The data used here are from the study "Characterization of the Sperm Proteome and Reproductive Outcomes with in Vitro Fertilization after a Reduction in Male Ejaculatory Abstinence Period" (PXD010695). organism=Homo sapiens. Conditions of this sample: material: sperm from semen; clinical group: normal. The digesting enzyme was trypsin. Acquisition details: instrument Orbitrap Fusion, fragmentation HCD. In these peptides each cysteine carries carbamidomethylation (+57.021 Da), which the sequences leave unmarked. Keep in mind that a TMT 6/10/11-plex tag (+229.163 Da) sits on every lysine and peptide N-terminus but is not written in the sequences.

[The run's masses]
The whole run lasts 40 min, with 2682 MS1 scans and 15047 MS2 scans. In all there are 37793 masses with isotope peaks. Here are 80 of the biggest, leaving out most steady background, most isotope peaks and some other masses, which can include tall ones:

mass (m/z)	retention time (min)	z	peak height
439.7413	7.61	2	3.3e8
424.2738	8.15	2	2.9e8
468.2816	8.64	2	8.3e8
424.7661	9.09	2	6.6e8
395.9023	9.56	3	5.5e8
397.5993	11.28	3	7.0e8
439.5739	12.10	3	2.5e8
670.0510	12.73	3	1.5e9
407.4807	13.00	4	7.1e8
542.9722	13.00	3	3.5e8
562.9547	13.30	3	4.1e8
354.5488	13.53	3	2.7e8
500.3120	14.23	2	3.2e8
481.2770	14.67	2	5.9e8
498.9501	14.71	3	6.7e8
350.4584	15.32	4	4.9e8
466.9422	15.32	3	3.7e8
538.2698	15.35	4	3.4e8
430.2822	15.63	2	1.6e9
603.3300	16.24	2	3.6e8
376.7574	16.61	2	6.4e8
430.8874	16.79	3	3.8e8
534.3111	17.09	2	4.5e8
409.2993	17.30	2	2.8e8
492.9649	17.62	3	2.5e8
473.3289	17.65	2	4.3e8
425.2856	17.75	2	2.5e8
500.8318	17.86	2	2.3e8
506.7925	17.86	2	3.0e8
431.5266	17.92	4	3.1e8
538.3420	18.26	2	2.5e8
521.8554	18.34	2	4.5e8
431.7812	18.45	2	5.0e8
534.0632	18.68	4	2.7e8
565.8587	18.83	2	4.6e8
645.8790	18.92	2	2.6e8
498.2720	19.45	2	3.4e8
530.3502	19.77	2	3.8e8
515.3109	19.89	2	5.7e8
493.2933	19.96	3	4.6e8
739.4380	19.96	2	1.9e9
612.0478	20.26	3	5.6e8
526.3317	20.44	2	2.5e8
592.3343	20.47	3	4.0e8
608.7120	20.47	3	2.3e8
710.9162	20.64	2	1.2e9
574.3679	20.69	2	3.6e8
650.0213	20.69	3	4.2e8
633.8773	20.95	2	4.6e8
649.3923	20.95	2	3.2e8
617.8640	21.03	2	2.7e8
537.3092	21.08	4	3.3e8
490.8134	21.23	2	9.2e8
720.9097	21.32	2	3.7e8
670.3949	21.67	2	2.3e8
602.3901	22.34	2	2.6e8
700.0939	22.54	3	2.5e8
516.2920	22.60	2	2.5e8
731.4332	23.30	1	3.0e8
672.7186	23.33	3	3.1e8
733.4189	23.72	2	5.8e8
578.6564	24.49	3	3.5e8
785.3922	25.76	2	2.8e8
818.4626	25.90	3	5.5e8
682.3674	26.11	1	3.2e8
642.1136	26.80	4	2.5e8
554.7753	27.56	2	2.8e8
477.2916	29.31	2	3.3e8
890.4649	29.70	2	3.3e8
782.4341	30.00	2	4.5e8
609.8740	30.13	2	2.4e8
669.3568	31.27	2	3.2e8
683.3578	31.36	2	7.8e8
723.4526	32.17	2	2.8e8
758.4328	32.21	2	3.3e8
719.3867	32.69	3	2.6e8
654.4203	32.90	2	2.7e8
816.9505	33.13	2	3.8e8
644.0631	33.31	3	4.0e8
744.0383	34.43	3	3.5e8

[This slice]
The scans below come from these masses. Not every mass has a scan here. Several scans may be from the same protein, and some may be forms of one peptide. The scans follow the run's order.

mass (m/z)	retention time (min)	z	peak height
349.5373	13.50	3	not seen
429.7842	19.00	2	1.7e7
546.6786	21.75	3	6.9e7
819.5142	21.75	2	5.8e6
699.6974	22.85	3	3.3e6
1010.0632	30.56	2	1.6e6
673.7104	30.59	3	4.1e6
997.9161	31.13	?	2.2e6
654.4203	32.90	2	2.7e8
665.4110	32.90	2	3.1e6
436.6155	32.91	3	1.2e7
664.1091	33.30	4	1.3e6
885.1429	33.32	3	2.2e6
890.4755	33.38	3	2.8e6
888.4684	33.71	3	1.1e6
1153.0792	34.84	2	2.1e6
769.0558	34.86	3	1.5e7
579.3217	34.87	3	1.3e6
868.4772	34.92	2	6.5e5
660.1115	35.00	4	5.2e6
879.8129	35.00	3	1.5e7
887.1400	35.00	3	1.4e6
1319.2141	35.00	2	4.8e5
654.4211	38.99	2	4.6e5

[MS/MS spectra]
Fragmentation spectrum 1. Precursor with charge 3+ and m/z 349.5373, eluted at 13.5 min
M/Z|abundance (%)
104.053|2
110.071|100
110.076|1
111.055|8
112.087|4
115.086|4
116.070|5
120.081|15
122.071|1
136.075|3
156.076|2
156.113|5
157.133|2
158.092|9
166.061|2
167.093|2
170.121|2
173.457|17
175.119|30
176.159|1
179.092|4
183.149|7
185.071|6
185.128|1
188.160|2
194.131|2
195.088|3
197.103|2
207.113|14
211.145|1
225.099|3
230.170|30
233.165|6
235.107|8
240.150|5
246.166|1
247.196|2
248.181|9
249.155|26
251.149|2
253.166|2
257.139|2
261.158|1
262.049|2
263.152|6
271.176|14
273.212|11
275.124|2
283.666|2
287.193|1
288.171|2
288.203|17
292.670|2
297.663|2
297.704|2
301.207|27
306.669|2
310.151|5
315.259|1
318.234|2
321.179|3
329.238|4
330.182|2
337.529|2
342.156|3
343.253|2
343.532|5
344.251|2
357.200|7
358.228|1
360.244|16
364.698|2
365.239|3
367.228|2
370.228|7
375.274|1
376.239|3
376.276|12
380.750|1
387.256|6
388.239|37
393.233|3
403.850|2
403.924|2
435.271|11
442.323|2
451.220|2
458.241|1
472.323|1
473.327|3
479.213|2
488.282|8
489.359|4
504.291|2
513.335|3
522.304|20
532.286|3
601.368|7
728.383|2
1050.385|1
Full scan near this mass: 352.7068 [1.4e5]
Leading candidate: ASHSFLR [99%]
Source protein: Beta-soluble NSF attachment protein (NAPB, Q9H115)
Fragment ions:
110.071	Imm-H
112.087	Imm-R-NH3
120.081	Imm-F
158.092	y1-NH3
175.119	y1
197.103	int SH-CO
207.113	int SF-CO
225.099	int SH
230.170	tag ion
233.165	int FL-CO
235.107	int SF
261.158	int FL
263.152	b3²⁺
271.176	y2-NH3
273.212	a1
288.203	y2
297.663	b4-H2O²⁺
301.207	b1
306.669	b4²⁺
321.179	y5-H2O²⁺
330.182	y5²⁺
343.532	precursor-H2O³⁺
360.244	a2
364.698	y6-H2O²⁺
370.228	b2-H2O
388.239	b2
435.271	y3
504.291	y4-H2O
522.304	y4
728.383	y6-H2O

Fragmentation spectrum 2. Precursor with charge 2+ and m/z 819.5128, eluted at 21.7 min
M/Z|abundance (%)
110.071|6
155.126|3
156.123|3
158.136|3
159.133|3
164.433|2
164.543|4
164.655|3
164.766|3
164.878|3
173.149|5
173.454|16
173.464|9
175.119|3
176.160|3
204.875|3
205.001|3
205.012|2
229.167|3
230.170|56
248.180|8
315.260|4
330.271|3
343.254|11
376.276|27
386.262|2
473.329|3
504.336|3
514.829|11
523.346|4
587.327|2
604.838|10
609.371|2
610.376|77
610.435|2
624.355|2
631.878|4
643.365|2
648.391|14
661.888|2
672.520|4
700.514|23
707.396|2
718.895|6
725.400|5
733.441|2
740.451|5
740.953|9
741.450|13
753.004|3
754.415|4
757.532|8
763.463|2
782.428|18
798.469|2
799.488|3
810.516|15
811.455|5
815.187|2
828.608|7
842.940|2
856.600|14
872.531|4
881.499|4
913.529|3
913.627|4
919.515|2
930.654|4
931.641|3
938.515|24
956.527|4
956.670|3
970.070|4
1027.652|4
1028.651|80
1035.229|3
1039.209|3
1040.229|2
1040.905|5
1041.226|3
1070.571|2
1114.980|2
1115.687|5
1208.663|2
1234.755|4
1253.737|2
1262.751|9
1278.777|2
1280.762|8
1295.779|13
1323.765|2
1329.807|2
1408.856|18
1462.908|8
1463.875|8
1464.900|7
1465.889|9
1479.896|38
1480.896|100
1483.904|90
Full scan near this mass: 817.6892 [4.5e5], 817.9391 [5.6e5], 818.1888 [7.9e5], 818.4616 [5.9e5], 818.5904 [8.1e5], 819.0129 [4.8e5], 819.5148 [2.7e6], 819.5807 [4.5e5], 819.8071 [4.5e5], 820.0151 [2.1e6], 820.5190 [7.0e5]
Leading candidate: LKGVGDSFK [99%]
Source protein: Hypoxia up-regulated protein 1 (HYOU1, Q9Y4L1)
Fragment ions:
230.170	tag ion
315.260	a1
343.254	b1
376.276	y1
514.829	b6²⁺
523.346	y2
610.376	y3
631.878	b8²⁺
648.391	y8²⁺
672.520	a2
700.514	b2
707.396	y4-H2O
725.400	y4
757.532	b3
782.428	y5
810.516	precursor-H2O²⁺
828.608	a4
856.600	b4
881.499	y6
913.627	b5
938.515	y7
1028.651	b6
1115.687	b7
1234.755	a8
1262.751	b8
1295.779	y8

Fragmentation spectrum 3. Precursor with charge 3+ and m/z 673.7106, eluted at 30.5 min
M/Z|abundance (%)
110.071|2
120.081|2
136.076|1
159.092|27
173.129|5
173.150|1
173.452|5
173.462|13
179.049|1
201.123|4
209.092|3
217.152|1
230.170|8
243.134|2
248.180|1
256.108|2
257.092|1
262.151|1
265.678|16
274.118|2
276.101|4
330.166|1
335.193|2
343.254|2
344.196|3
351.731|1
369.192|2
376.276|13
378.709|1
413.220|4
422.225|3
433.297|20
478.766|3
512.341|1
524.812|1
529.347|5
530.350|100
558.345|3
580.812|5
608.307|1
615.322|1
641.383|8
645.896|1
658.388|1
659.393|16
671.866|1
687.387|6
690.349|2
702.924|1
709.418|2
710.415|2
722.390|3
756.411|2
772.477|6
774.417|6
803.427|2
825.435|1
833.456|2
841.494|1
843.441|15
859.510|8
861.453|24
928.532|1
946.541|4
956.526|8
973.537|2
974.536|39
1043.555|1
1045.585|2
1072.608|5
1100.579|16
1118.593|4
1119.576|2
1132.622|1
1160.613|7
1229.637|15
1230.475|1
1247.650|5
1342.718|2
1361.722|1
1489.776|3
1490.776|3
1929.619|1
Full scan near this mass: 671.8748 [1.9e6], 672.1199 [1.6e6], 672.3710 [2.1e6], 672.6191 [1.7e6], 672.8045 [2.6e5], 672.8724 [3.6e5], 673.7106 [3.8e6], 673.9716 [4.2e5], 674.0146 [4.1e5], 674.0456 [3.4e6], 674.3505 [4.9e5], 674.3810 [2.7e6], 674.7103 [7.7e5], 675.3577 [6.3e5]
Leading candidate: INTESSLWSLEPGK [99%]
Source protein: NudC domain-containing protein 3 (NUDCD3, Q8IVD9)
Fragment ions:
159.092	Imm-W
173.129	int SL-CO
201.123	int SL
217.152	y2²⁺
230.170	tag ion
243.134	int LE
256.108	int WS-H2O
265.678	y3²⁺
274.118	int WS
330.166	int SLE
343.254	b1
376.276	y1
433.297	y2
512.341	y3-H2O
530.350	y3
558.345	b3
641.383	y4-H2O
659.393	y4
687.387	b4
722.390	y11-H2O²⁺
756.411	b5-H2O
772.477	y5
774.417	b5
833.456	a6
841.494	y6-H2O
843.441	b6-H2O
859.510	y6
861.453	b6
946.541	a7
956.526	b7-H2O
974.536	b7
1045.585	y7
1132.622	a8
1160.613	b8
1229.637	b9-H2O
1247.650	b9
1342.718	b10-H2O
1489.776	b11
1490.776	b11 iso1

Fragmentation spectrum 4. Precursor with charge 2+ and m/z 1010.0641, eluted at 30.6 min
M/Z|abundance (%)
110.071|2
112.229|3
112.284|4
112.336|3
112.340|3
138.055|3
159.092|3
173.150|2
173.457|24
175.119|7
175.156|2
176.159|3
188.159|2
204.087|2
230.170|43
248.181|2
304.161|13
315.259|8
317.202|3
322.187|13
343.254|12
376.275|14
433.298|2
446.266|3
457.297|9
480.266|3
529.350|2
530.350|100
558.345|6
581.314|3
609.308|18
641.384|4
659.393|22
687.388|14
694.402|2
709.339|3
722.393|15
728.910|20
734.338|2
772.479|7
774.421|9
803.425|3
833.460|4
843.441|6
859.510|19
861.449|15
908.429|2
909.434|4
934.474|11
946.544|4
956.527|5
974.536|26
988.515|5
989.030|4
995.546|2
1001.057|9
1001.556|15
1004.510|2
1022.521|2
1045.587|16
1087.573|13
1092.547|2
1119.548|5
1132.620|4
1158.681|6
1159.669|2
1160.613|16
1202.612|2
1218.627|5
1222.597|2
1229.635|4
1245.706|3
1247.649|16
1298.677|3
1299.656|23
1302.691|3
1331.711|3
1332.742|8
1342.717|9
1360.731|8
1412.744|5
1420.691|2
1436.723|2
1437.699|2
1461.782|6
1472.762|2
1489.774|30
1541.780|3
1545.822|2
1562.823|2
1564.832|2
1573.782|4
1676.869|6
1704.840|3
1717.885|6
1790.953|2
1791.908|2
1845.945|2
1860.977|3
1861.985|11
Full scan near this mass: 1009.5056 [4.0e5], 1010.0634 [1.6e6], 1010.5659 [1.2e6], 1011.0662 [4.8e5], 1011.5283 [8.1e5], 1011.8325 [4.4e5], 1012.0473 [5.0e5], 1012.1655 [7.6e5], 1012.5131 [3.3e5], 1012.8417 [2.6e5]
Same neutral mass as scan 3, in a different charge state and at about the same time. Recurring here: that scan's b11, y1, y2, y3, y4, y5, y6 and y7.
Leading candidate: INTESSLWSLEPGK [99%]
Source protein: NudC domain-containing protein 3 (NUDCD3, Q8IVD9)
Fragment ions:
159.092	Imm-W
230.170	tag ion
315.259	a1
343.254	b1
376.275	y1
433.298	y2
457.297	b2
530.350	y3
558.345	b3
641.384	y4-H2O
659.393	y4
687.388	b4
722.393	y11-H2O²⁺
772.479	y5
774.421	b5
833.460	a6
843.441	b6-H2O
859.510	y6
861.449	b6
946.544	a7
956.527	b7-H2O
974.536	b7
1001.057	precursor-H2O²⁺
1001.556	precursor-NH3²⁺
1045.587	y7
1132.620	a8
1158.681	y8
1160.613	b8
1229.635	b9-H2O
1245.706	y9
1247.649	b9
1332.742	y10
1342.717	b10-H2O
1360.731	b10
1461.782	y11
1489.774	b11
1562.823	y12
1676.869	y13

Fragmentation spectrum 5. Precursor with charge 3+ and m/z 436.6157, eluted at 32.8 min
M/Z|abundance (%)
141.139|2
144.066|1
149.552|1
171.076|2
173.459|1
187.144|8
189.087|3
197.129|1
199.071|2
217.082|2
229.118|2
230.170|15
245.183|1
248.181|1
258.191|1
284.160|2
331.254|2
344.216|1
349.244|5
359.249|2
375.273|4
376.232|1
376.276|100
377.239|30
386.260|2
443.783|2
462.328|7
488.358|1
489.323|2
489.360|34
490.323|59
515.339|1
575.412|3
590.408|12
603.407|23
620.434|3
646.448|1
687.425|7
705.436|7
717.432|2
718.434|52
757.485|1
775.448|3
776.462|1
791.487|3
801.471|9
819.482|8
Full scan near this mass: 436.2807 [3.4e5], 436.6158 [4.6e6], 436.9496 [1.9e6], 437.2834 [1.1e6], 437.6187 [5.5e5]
Leading candidate: FLLDTLK [98%]
Source protein: Bifunctional epoxide hydrolase 2 (EPHX2, P34913) (or a close relative)
Fragment ions:
189.087	int DT-CO
199.071	int DT-H2O
217.082	int DT
229.118	int LD
230.170	tag ion
245.183	y2²⁺
344.216	y4-H2O²⁺
349.244	a1
359.249	y1-NH3
376.276	y1
377.239	b1
462.328	a2
489.360	y2
490.323	b2
575.412	a3
590.408	y3
603.407	b3
687.425	y4-H2O
705.436	y4
718.434	b4
791.487	a5
801.471	b5-H2O
819.482	b5

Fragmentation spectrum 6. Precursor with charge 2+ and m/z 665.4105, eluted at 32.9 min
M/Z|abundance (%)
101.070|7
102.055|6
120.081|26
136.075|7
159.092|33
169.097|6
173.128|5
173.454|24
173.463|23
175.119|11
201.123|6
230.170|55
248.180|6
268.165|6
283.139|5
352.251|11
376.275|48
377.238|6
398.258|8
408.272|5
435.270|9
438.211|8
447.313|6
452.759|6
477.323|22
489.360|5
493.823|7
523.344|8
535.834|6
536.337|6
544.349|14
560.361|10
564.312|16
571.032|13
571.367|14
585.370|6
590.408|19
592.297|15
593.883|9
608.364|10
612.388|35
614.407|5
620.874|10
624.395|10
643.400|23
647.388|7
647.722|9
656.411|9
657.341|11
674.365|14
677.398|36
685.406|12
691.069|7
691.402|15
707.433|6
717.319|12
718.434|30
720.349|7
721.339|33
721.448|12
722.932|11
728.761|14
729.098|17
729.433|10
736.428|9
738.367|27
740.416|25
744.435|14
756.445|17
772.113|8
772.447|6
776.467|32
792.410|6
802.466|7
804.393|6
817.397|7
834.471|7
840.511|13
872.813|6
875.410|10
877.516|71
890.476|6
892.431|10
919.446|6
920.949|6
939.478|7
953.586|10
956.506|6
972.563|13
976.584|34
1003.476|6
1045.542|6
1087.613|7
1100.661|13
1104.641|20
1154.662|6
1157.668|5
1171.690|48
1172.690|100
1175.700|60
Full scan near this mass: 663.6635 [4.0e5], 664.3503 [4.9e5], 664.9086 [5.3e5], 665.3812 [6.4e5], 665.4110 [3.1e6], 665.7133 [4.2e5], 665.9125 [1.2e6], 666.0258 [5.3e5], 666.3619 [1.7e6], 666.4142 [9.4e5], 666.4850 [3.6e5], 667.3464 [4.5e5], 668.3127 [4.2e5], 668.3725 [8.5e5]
Leading candidate: FLLDTLK with a sodium ion in place of a proton (+21.982 Da) (unlocalised) [40%]
Source protein: Bifunctional epoxide hydrolase 2 (EPHX2, P34913) (or a close relative), if the peptide is right
Fragment ions:
120.081	Imm-F
230.170	tag ion
376.275	y1
377.238	b1
489.360	y2
590.408	y3
656.411	precursor-H2O²⁺
740.416	b4
953.586	y6

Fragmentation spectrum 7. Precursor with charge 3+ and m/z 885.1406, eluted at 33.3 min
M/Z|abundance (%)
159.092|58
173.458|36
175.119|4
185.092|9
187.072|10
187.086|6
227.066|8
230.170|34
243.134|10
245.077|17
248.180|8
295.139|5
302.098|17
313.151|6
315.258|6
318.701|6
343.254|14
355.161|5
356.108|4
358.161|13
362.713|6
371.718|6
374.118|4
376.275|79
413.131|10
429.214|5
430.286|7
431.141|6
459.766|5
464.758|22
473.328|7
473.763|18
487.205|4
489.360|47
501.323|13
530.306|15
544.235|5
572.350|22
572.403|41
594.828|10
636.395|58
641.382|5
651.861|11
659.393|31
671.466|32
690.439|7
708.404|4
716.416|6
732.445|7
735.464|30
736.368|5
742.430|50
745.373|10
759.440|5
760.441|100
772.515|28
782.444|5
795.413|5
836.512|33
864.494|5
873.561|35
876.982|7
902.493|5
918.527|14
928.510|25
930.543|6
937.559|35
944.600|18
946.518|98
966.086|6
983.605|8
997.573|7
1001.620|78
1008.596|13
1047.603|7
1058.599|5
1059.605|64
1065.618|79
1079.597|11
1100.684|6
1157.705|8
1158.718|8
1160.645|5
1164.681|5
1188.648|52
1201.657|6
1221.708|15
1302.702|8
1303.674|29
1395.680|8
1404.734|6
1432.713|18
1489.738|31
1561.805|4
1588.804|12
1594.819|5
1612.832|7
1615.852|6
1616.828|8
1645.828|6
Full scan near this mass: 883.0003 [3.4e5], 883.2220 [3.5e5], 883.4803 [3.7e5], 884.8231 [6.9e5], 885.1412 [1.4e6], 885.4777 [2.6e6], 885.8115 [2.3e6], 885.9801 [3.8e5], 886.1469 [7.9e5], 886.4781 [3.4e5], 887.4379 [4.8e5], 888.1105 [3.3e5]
Leading candidate: LSAASTWLEDEGVGATTVM[Oxidation]LK [99%]
Source protein: Hypoxia up-regulated protein 1 (HYOU1, Q9Y4L1)
Fragment ions:
159.092	Imm-W
187.072	int EG
227.066	int ED-H2O
230.170	tag ion
243.134	int LE
245.077	int ED
302.098	int DEG
315.258	a1
318.701	y3²⁺
343.254	b1
356.108	int EDE-H2O
358.161	int LED
374.118	int EDE
376.275	y1
429.214	int WLE
430.286	b2
431.141	int EDEG
473.328	a3
487.205	int LEDE
489.360	y2
501.323	b3
636.395	y3
641.382	b5-H2O
659.393	b5
671.466	y4-CH4SO
732.445	a6
735.464	y4
742.430	b6-H2O
760.441	b6
772.515	y5-CH4SO
836.512	y5
873.561	y6-CH4SO
918.527	a7
928.510	b7-H2O
937.559	y6
944.600	y7-CH4SO
946.518	b7
1001.620	y8-CH4SO
1008.596	y7
1047.603	y8-H2O
1059.605	b8
1065.618	y8
1100.684	y9-CH4SO
1157.705	y10-CH4SO
1158.718	y10-CH4SO iso1
1160.645	a9
1164.681	y9
1188.648	b9
1221.708	y10
1303.674	b10
1432.713	b11
1489.738	b12
1588.804	b13
1594.819	y13
1645.828	b14

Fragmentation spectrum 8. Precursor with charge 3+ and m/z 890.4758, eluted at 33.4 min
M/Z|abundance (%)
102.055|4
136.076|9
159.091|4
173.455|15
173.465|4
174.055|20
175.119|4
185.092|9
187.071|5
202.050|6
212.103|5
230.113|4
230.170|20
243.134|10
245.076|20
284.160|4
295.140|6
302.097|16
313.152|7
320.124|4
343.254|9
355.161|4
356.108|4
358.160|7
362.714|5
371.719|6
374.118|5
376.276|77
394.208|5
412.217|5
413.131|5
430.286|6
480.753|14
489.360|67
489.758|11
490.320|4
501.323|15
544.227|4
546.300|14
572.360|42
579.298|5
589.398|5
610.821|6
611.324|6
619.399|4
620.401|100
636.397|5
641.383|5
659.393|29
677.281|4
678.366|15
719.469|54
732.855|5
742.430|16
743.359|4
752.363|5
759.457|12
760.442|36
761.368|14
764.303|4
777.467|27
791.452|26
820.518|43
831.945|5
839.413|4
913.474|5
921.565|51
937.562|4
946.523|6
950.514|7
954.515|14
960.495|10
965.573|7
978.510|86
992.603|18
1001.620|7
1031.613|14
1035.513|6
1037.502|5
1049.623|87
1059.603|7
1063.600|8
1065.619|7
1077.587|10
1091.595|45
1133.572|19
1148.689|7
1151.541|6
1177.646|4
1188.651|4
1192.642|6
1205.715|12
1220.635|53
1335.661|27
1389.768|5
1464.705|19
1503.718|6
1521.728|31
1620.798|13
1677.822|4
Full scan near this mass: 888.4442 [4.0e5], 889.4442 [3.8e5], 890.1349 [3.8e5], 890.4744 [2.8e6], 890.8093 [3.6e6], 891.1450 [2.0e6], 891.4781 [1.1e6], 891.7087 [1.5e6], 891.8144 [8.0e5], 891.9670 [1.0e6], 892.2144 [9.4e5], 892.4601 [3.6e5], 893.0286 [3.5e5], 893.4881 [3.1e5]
Compared with scan 7, this peptide measures about 16.01 Da heavier. Shared peaks include that scan's b1, b2, b3, b5, b6, y1 and y2.
Leading candidate: LSAASTW[Dioxidation]LEDEGVGATTVMLK [90%]
Source protein: Hypoxia up-regulated protein 1 (HYOU1, Q9Y4L1)
Fragment ions:
102.055	Imm-E
159.091	Imm-W
187.071	int EG
212.103	int SAA-H2O
230.113	int SAA
230.170	tag ion
243.134	int LE
245.076	int ED
302.097	int DEG
320.124	int TW[Dioxidation]
343.254	b1
356.108	int EDE-H2O
358.160	int LED
374.118	int EDE
376.276	y1
430.286	b2
489.360	y2
501.323	b3
572.360	b4
620.401	y3
641.383	b5-H2O
659.393	b5
719.469	y4
742.430	b6-H2O
760.442	b6
820.518	y5
921.565	y6
950.514	a7
960.495	b7-H2O
978.510	b7
992.603	y7
1031.613	y8-H2O
1049.623	y8
1063.600	a8
1091.595	b8
1148.689	y9
1192.642	a9
1205.715	y10
1220.635	b9
1335.661	b10
1464.705	b11
1503.718	b12-H2O
1521.728	b12
1620.798	b13
1677.822	b14

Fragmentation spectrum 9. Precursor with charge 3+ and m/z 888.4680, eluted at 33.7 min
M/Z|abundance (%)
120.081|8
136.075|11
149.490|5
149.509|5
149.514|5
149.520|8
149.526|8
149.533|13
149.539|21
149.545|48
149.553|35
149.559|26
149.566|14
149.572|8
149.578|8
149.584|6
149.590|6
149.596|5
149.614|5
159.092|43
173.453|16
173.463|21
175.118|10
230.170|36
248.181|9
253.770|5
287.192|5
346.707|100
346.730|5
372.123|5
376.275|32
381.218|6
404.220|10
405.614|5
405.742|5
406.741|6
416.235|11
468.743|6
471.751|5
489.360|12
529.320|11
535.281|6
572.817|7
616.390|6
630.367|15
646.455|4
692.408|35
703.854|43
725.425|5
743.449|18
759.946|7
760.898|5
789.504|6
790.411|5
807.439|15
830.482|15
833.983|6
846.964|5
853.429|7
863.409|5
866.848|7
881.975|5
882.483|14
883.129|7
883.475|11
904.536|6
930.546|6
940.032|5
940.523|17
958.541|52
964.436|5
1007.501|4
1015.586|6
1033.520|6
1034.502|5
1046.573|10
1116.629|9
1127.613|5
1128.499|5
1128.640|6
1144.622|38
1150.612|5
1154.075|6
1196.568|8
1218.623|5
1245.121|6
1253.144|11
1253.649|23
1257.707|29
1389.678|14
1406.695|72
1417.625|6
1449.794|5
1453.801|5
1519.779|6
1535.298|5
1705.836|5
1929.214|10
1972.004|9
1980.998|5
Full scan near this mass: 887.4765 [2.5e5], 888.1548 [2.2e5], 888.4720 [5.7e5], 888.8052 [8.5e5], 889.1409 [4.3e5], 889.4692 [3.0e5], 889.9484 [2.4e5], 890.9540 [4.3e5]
Leading candidate: GEITLSQWIPLMEEN[Deamidated]CRK [99%]
Source protein: Bifunctional epoxide hydrolase 2 (EPHX2, P34913)
Fragment ions:
159.092	Imm-W
230.170	tag ion
287.192	b1
346.707	y3²⁺
376.275	y1
404.220	y4²⁺
416.235	b2
468.743	y5²⁺
529.320	b3
630.367	b4
692.408	y3
703.854	y9²⁺
743.449	b5
790.411	y4-NH3
807.439	y4
830.482	b6
853.429	y11²⁺
930.546	a7
940.523	b7-H2O
958.541	b7
1116.629	a8
1144.622	b8
1196.568	y7
1257.707	b9
1389.678	y9-NH3
1406.695	y9
1519.779	y10
1972.004	b15

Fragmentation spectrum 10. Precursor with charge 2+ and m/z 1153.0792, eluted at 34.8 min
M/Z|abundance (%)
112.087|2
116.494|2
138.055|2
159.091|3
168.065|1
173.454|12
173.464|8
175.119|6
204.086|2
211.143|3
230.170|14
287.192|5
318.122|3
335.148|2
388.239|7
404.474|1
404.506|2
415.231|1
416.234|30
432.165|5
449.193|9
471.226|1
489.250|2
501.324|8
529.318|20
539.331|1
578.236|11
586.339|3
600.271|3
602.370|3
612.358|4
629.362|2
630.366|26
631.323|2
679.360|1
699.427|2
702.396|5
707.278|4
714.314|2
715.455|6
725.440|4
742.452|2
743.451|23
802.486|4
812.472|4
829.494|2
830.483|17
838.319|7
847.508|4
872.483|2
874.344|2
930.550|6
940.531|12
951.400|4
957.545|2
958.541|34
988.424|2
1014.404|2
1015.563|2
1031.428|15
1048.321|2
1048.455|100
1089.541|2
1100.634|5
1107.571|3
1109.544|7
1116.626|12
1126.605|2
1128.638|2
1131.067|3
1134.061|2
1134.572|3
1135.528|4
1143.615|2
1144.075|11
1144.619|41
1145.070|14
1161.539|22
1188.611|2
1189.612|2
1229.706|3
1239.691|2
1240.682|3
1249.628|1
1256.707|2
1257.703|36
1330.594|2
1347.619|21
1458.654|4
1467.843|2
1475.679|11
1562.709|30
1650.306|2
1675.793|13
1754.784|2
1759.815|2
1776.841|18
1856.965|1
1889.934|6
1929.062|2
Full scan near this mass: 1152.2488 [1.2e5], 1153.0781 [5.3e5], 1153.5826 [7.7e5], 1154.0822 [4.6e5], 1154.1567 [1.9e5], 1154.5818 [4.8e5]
Against scan 9, this peptide measures about 358.24 Da lighter. Shared peaks include that scan's b2, b3, b4, b5, b6, b7, b8 and b9. Moved by the same mass: that scan's y4 to 449.193 (y3 here), y7 to 838.319 (y6 here), y9 to 1048.455 (y8 here), y10 to 1161.539 (y9 here).
Leading candidate: GEITLSQWIPLMEENCR [99%]
Source protein: Bifunctional epoxide hydrolase 2 (EPHX2, P34913)
Fragment ions:
112.087	Imm-R-NH3
159.091	Imm-W
175.119	y1
211.143	int IP
230.170	tag ion
287.192	b1
318.122	y2-NH3
335.148	y2
388.239	a2
416.234	b2
432.165	y3-NH3
449.193	y3
471.226	int PLME
501.324	a3
529.318	b3
578.236	y4
600.271	int PLMEE
602.370	a4
612.358	b4-H2O
630.366	b4
707.278	y5
714.314	int PLMEEN
715.455	a5
725.440	b5-H2O
743.451	b5
802.486	a6
812.472	b6-H2O
830.483	b6
838.319	y6
930.550	a7
940.531	b7-H2O
951.400	y7
958.541	b7
1031.428	y8-NH3
1048.455	y8
1116.626	a8
1126.605	b8-H2O
1144.075	precursor-H2O²⁺
1144.619	b8
1161.539	y9
1229.706	a9
1239.691	b9-H2O
1240.682	b9-NH3
1257.703	b9
1330.594	y10-NH3
1347.619	y10
1458.654	y11-NH3
1467.843	b11
1475.679	y11
1562.709	y12
1675.793	y13
1759.815	y14-NH3
1776.841	y14
1856.965	b14
1889.934	y15

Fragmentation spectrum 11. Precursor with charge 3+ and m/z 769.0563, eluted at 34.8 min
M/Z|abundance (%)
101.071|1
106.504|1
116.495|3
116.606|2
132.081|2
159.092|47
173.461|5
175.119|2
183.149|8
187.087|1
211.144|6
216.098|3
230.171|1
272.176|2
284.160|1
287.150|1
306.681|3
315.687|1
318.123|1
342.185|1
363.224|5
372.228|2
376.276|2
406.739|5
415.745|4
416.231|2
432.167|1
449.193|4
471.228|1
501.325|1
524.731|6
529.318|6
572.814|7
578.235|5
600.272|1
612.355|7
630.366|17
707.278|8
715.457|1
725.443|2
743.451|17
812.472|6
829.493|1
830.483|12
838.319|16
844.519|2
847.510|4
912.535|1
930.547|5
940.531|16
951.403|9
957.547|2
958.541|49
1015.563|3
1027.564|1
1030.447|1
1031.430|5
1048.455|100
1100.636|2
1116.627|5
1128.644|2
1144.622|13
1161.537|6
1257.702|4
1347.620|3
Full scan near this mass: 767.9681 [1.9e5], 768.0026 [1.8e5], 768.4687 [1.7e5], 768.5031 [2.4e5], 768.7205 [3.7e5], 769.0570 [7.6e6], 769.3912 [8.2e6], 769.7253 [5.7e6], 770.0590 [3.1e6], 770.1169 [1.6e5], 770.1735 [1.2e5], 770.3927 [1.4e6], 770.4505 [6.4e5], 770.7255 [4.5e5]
Same neutral mass as scan 10, at another charge and at about the same time. The peaks in common include that scan's y3, y4, y5, y6, y7, y8, y9 and y10.
Leading candidate: GEITLSQWIPLMEENCR [99%]
Source protein: Bifunctional epoxide hydrolase 2 (EPHX2, P34913)
Fragment ions:
101.071	Imm-Q
159.092	Imm-W
175.119	y1
183.149	int IP-CO
211.144	int IP
216.098	int SQ
230.171	tag ion
318.123	y2-NH3
342.185	int PLM
416.231	b2
432.167	y3-NH3
449.193	y3
471.228	int PLME
501.325	a3
524.731	y8²⁺
529.318	b3
578.235	y4
600.272	int PLMEE
612.355	b4-H2O
630.366	b4
707.278	y5
715.457	a5
725.443	b5-H2O
743.451	b5
812.472	b6-H2O
830.483	b6
838.319	y6
930.547	a7
940.531	b7-H2O
951.403	y7
958.541	b7
1030.447	y8-H2O
1031.430	y8-NH3
1048.455	y8
1116.627	a8
1144.622	b8
1161.537	y9
1257.702	b9
1347.620	y10

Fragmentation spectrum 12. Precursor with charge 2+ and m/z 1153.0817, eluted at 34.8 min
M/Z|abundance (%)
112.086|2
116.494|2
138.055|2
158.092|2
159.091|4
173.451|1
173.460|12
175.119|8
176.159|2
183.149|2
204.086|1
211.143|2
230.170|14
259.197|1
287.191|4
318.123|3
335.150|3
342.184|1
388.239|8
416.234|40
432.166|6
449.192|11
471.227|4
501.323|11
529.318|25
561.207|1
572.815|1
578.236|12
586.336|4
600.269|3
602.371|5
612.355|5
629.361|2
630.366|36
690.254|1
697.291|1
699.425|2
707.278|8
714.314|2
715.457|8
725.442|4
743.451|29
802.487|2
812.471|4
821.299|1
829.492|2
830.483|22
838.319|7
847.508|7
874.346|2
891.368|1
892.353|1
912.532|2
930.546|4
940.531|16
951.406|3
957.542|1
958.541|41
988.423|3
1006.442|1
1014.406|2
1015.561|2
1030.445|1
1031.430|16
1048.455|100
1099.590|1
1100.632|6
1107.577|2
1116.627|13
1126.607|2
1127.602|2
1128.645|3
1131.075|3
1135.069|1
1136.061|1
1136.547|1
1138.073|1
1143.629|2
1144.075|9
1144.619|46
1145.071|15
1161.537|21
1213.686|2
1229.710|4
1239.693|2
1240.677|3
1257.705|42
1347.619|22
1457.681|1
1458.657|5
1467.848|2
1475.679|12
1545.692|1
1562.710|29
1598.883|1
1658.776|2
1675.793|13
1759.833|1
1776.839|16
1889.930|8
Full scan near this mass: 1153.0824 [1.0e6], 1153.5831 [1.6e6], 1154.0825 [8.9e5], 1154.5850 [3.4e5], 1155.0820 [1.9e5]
Same neutral mass as scan 11, at another charge and at about the same time. The peaks in common include scan 11's y3, y4, y5, y6, y7, y8, y9 and y10.
Leading candidate: GEITLSQWIPLMEENCR [99%]
Source protein: Bifunctional epoxide hydrolase 2 (EPHX2, P34913)
Fragment ions:
112.086	Imm-R-NH3
158.092	y1-NH3
159.091	Imm-W
175.119	y1
183.149	int IP-CO
211.143	int IP
230.170	tag ion
259.197	a1
287.191	b1
318.123	y2-NH3
335.150	y2
342.184	int PLM
388.239	a2
416.234	b2
432.166	y3-NH3
449.192	y3
471.227	int PLME
501.323	a3
529.318	b3
561.207	y4-NH3
578.236	y4
600.269	int PLMEE
602.371	a4
612.355	b4-H2O
630.366	b4
690.254	y5-NH3
707.278	y5
714.314	int PLMEEN
715.457	a5
725.442	b5-H2O
743.451	b5
802.487	a6
812.471	b6-H2O
821.299	y6-NH3
830.483	b6
838.319	y6
930.546	a7
940.531	b7-H2O
951.406	y7
958.541	b7
1030.445	y8-H2O
1031.430	y8-NH3
1048.455	y8
1116.627	a8
1126.607	b8-H2O
1127.602	b8-NH3
1144.075	precursor-H2O²⁺
1144.619	b8
1161.537	y9
1229.710	a9
1239.693	b9-H2O
1240.677	b9-NH3
1257.705	b9
1347.619	y10
1458.657	y11-NH3
1467.848	b11
1475.679	y11
1545.692	y12-NH3
1562.710	y12
1598.883	b12
1658.776	y13-NH3
1675.793	y13
1776.839	y14
1889.930	y15

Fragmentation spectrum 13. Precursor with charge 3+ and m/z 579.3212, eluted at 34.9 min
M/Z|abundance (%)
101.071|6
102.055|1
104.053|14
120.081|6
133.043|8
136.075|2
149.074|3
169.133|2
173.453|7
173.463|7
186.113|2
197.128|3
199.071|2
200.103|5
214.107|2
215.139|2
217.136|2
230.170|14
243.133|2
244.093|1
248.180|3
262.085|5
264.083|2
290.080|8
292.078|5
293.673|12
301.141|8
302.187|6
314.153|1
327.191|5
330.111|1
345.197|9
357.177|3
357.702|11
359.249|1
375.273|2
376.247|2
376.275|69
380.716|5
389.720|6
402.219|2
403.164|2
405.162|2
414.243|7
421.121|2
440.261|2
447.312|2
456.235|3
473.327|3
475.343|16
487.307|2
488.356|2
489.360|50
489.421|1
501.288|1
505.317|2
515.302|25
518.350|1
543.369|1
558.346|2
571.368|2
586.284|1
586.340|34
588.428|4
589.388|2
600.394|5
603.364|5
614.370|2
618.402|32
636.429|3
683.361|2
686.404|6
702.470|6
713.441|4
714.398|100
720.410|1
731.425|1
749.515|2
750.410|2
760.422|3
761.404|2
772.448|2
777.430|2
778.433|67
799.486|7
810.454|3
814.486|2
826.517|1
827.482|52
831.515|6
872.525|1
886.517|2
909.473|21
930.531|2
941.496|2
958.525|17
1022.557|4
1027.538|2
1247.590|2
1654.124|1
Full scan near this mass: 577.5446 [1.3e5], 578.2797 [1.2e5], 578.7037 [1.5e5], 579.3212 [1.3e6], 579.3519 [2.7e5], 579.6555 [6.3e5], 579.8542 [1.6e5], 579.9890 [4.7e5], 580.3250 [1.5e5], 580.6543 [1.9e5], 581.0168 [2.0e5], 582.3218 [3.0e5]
Leading candidate: DGLAQLMCELK [99%]
Source protein: Bifunctional epoxide hydrolase 2 (EPHX2, P34913)
Fragment ions:
101.071	Imm-Q
102.055	Imm-E
104.053	Imm-M
133.043	Imm-C(cam)
200.103	int AQ
215.139	int EL-CO
230.170	tag ion
243.133	int EL
262.085	int CE-CO
264.083	int MC-CO
290.080	int CE
292.078	int MC
345.197	b1
359.249	y1-NH3
376.275	y1
380.716	y4-H2O²⁺
389.720	y4²⁺
402.219	b2
403.164	int CEL
405.162	int LMC
421.121	int MCE
487.307	a3
489.360	y2
515.302	b3
558.346	a4
586.340	b4
600.394	y3-H2O
618.402	y3
686.404	a5
714.398	b5
760.422	y4-H2O
761.404	y4-NH3
778.433	y4
799.486	a6
810.454	b6-NH3
827.482	b6
909.473	y5
930.531	a7
941.496	b7-NH3
958.525	b7
1022.557	y6
1247.590	b9

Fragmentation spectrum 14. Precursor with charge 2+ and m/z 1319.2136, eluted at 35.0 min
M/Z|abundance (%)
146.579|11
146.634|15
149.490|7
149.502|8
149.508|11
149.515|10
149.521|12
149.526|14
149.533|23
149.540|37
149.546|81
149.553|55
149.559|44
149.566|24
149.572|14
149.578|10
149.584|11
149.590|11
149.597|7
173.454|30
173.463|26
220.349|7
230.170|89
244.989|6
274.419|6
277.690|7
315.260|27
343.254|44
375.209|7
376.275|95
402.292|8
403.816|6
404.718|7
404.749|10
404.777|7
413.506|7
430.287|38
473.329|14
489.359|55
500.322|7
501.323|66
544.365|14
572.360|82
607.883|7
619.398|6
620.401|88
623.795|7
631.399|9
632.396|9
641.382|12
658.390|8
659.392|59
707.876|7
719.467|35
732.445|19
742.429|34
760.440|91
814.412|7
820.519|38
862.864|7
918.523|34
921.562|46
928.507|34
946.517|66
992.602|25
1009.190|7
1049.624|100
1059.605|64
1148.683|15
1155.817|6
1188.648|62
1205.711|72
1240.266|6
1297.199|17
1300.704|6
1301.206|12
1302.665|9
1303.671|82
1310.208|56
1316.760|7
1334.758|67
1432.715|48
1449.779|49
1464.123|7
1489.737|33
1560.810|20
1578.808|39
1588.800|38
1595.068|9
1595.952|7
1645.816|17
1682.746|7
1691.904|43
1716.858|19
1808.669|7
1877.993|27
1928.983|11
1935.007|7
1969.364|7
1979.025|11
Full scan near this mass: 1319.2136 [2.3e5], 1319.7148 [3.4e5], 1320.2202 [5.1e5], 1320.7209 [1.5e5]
Compared with scan 7, this peptide measures about 15.99 Da lighter. Recurring here: scan 7's b9, b10, b11, b12, b13, b14, y1 and y2. Shifted by that mass: scan 7's y3 to 620.401, y4 to 719.467, y5 to 820.519, y6 to 921.562, y7 to 992.602.
Leading candidate: LSAASTWLEDEGVGATTVMLK [99%]
Source protein: Hypoxia up-regulated protein 1 (HYOU1, Q9Y4L1)
Fragment ions:
230.170	tag ion
315.260	a1
343.254	b1
376.275	y1
402.292	a2
430.287	b2
473.329	a3
489.359	y2
501.323	b3
544.365	a4
572.360	b4
620.401	y3
631.399	a5
641.382	b5-H2O
659.392	b5
719.467	y4
732.445	a6
742.429	b6-H2O
760.440	b6
820.519	y5
918.523	a7
921.562	y6
928.507	b7-H2O
946.517	b7
992.602	y7
1049.624	y8
1059.605	b8
1148.683	y9
1188.648	b9
1205.711	y10
1303.671	b10
1310.208	precursor-H2O²⁺
1334.758	y11
1432.715	b11
1449.779	y12
1489.737	b12
1560.810	y13-H2O
1578.808	y13
1588.800	b13
1645.816	b14
1691.904	y14
1716.858	b15
1877.993	y15
1979.025	y16

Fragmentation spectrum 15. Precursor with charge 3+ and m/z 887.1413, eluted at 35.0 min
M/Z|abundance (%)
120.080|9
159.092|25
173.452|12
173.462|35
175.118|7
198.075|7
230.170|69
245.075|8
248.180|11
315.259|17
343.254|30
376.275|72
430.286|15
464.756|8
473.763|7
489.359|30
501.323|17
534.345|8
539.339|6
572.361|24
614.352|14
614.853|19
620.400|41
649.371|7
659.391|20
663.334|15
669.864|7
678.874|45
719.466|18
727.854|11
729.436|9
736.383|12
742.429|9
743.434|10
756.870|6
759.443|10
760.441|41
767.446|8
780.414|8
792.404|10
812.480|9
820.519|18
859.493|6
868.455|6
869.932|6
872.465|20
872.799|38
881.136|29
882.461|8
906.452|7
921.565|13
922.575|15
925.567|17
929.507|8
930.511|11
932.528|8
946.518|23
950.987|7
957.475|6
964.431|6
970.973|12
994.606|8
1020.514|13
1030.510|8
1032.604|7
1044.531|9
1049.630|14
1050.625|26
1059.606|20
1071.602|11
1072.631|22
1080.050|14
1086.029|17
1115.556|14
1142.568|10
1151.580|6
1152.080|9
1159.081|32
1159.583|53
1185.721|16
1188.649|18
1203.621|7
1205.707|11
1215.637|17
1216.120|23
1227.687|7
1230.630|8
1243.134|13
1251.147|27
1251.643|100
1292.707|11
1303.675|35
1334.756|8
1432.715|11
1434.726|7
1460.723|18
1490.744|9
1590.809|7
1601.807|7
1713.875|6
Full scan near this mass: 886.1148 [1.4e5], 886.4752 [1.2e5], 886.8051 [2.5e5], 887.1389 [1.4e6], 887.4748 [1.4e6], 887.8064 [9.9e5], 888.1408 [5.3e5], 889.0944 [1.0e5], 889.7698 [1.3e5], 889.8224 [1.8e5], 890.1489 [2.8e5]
Leading candidate: none found

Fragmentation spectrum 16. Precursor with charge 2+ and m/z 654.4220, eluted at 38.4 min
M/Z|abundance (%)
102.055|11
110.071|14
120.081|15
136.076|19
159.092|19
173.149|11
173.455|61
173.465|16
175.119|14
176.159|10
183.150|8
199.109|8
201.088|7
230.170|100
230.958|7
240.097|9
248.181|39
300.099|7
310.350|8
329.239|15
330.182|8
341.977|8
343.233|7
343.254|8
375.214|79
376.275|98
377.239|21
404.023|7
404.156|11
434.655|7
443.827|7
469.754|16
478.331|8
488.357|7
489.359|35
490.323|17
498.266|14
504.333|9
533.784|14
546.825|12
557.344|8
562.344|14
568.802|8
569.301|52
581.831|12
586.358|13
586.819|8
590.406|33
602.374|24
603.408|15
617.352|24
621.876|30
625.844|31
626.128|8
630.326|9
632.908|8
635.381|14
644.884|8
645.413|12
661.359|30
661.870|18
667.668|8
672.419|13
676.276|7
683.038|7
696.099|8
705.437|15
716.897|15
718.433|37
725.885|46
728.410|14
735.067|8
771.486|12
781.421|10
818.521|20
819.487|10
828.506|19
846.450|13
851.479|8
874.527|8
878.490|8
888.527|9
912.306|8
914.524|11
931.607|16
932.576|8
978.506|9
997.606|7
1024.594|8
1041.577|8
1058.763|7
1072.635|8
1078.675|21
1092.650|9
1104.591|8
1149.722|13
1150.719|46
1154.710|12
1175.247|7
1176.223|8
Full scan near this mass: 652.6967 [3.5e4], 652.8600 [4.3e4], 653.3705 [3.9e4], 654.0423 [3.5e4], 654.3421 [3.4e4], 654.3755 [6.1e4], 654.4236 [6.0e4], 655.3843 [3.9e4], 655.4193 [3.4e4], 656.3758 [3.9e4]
The same neutral mass as scan 5, in a different charge state, but 6 min later. The peaks in common include that scan's b2, b3, b4, b5, y1, y2, y3 and y4.
Leading candidate: FLLDTLK [98%]
Source protein: Bifunctional epoxide hydrolase 2 (EPHX2, P34913) (or a close relative)
Fragment ions:
120.081	Imm-F
230.170	tag ion
376.275	y1
377.239	b1
489.359	y2
490.323	b2
590.406	y3
603.408	b3
645.413	precursor-H2O²⁺
705.437	y4
718.433	b4
818.521	y5
819.487	b5
931.607	y6
932.576	b6

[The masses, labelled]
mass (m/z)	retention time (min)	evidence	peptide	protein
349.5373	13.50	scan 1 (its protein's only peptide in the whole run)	ASHSFLR	NAPB (rests on one peptide)
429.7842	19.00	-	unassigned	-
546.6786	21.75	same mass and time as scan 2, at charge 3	LKGVGDSFK	HYOU1
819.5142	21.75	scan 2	LKGVGDSFK	HYOU1
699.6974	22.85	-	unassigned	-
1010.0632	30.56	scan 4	INTESSLWSLEPGK	NUDCD3
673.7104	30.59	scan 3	INTESSLWSLEPGK	NUDCD3
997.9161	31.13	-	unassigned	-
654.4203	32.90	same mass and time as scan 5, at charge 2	FLLDTLK	EPHX2 (or a close relative)
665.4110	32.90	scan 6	FLLDTLK and a sodium ion in place of a proton (+21.982 Da), position not fixed by the fragments (only a guess)	EPHX2 (or a close relative), if the peptide is right
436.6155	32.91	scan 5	FLLDTLK	EPHX2 (or a close relative)
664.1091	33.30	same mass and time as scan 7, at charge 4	LSAASTWLEDEGVGATTVM[Oxidation]LK	HYOU1
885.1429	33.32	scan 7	LSAASTWLEDEGVGATTVM[Oxidation]LK	HYOU1
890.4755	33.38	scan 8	LSAASTW[Dioxidation]LEDEGVGATTVMLK	HYOU1
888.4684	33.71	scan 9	GEITLSQWIPLMEEN[Deamidated]CRK	EPHX2
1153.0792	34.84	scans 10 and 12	GEITLSQWIPLMEENCR	EPHX2
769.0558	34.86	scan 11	GEITLSQWIPLMEENCR	EPHX2
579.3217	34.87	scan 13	DGLAQLMCELK	EPHX2
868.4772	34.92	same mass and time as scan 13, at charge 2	DGLAQLMCELK	EPHX2
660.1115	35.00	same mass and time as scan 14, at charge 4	LSAASTWLEDEGVGATTVMLK	HYOU1
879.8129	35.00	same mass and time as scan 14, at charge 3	LSAASTWLEDEGVGATTVMLK	HYOU1
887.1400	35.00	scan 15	unassigned	-
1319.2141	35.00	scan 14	LSAASTWLEDEGVGATTVMLK	HYOU1
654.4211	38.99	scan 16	FLLDTLK	EPHX2 (or a close relative)

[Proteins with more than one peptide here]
- Scans 2, 7, 8 and 14: 2 peptides of Hypoxia up-regulated protein 1 (HYOU1, Q9Y4L1). These scans cover residues 521-529 and 775-795 of its 999 residues.
- Scans 5, 9, 10, 11, 12, 13 and 16: 4 peptides of Bifunctional epoxide hydrolase 2 (EPHX2, P34913). These scans cover residues 56-73, 134-144 and 168-174 of its 555 residues. 1 of the peptides could also come from a close relative. Scan 6 may belong here too.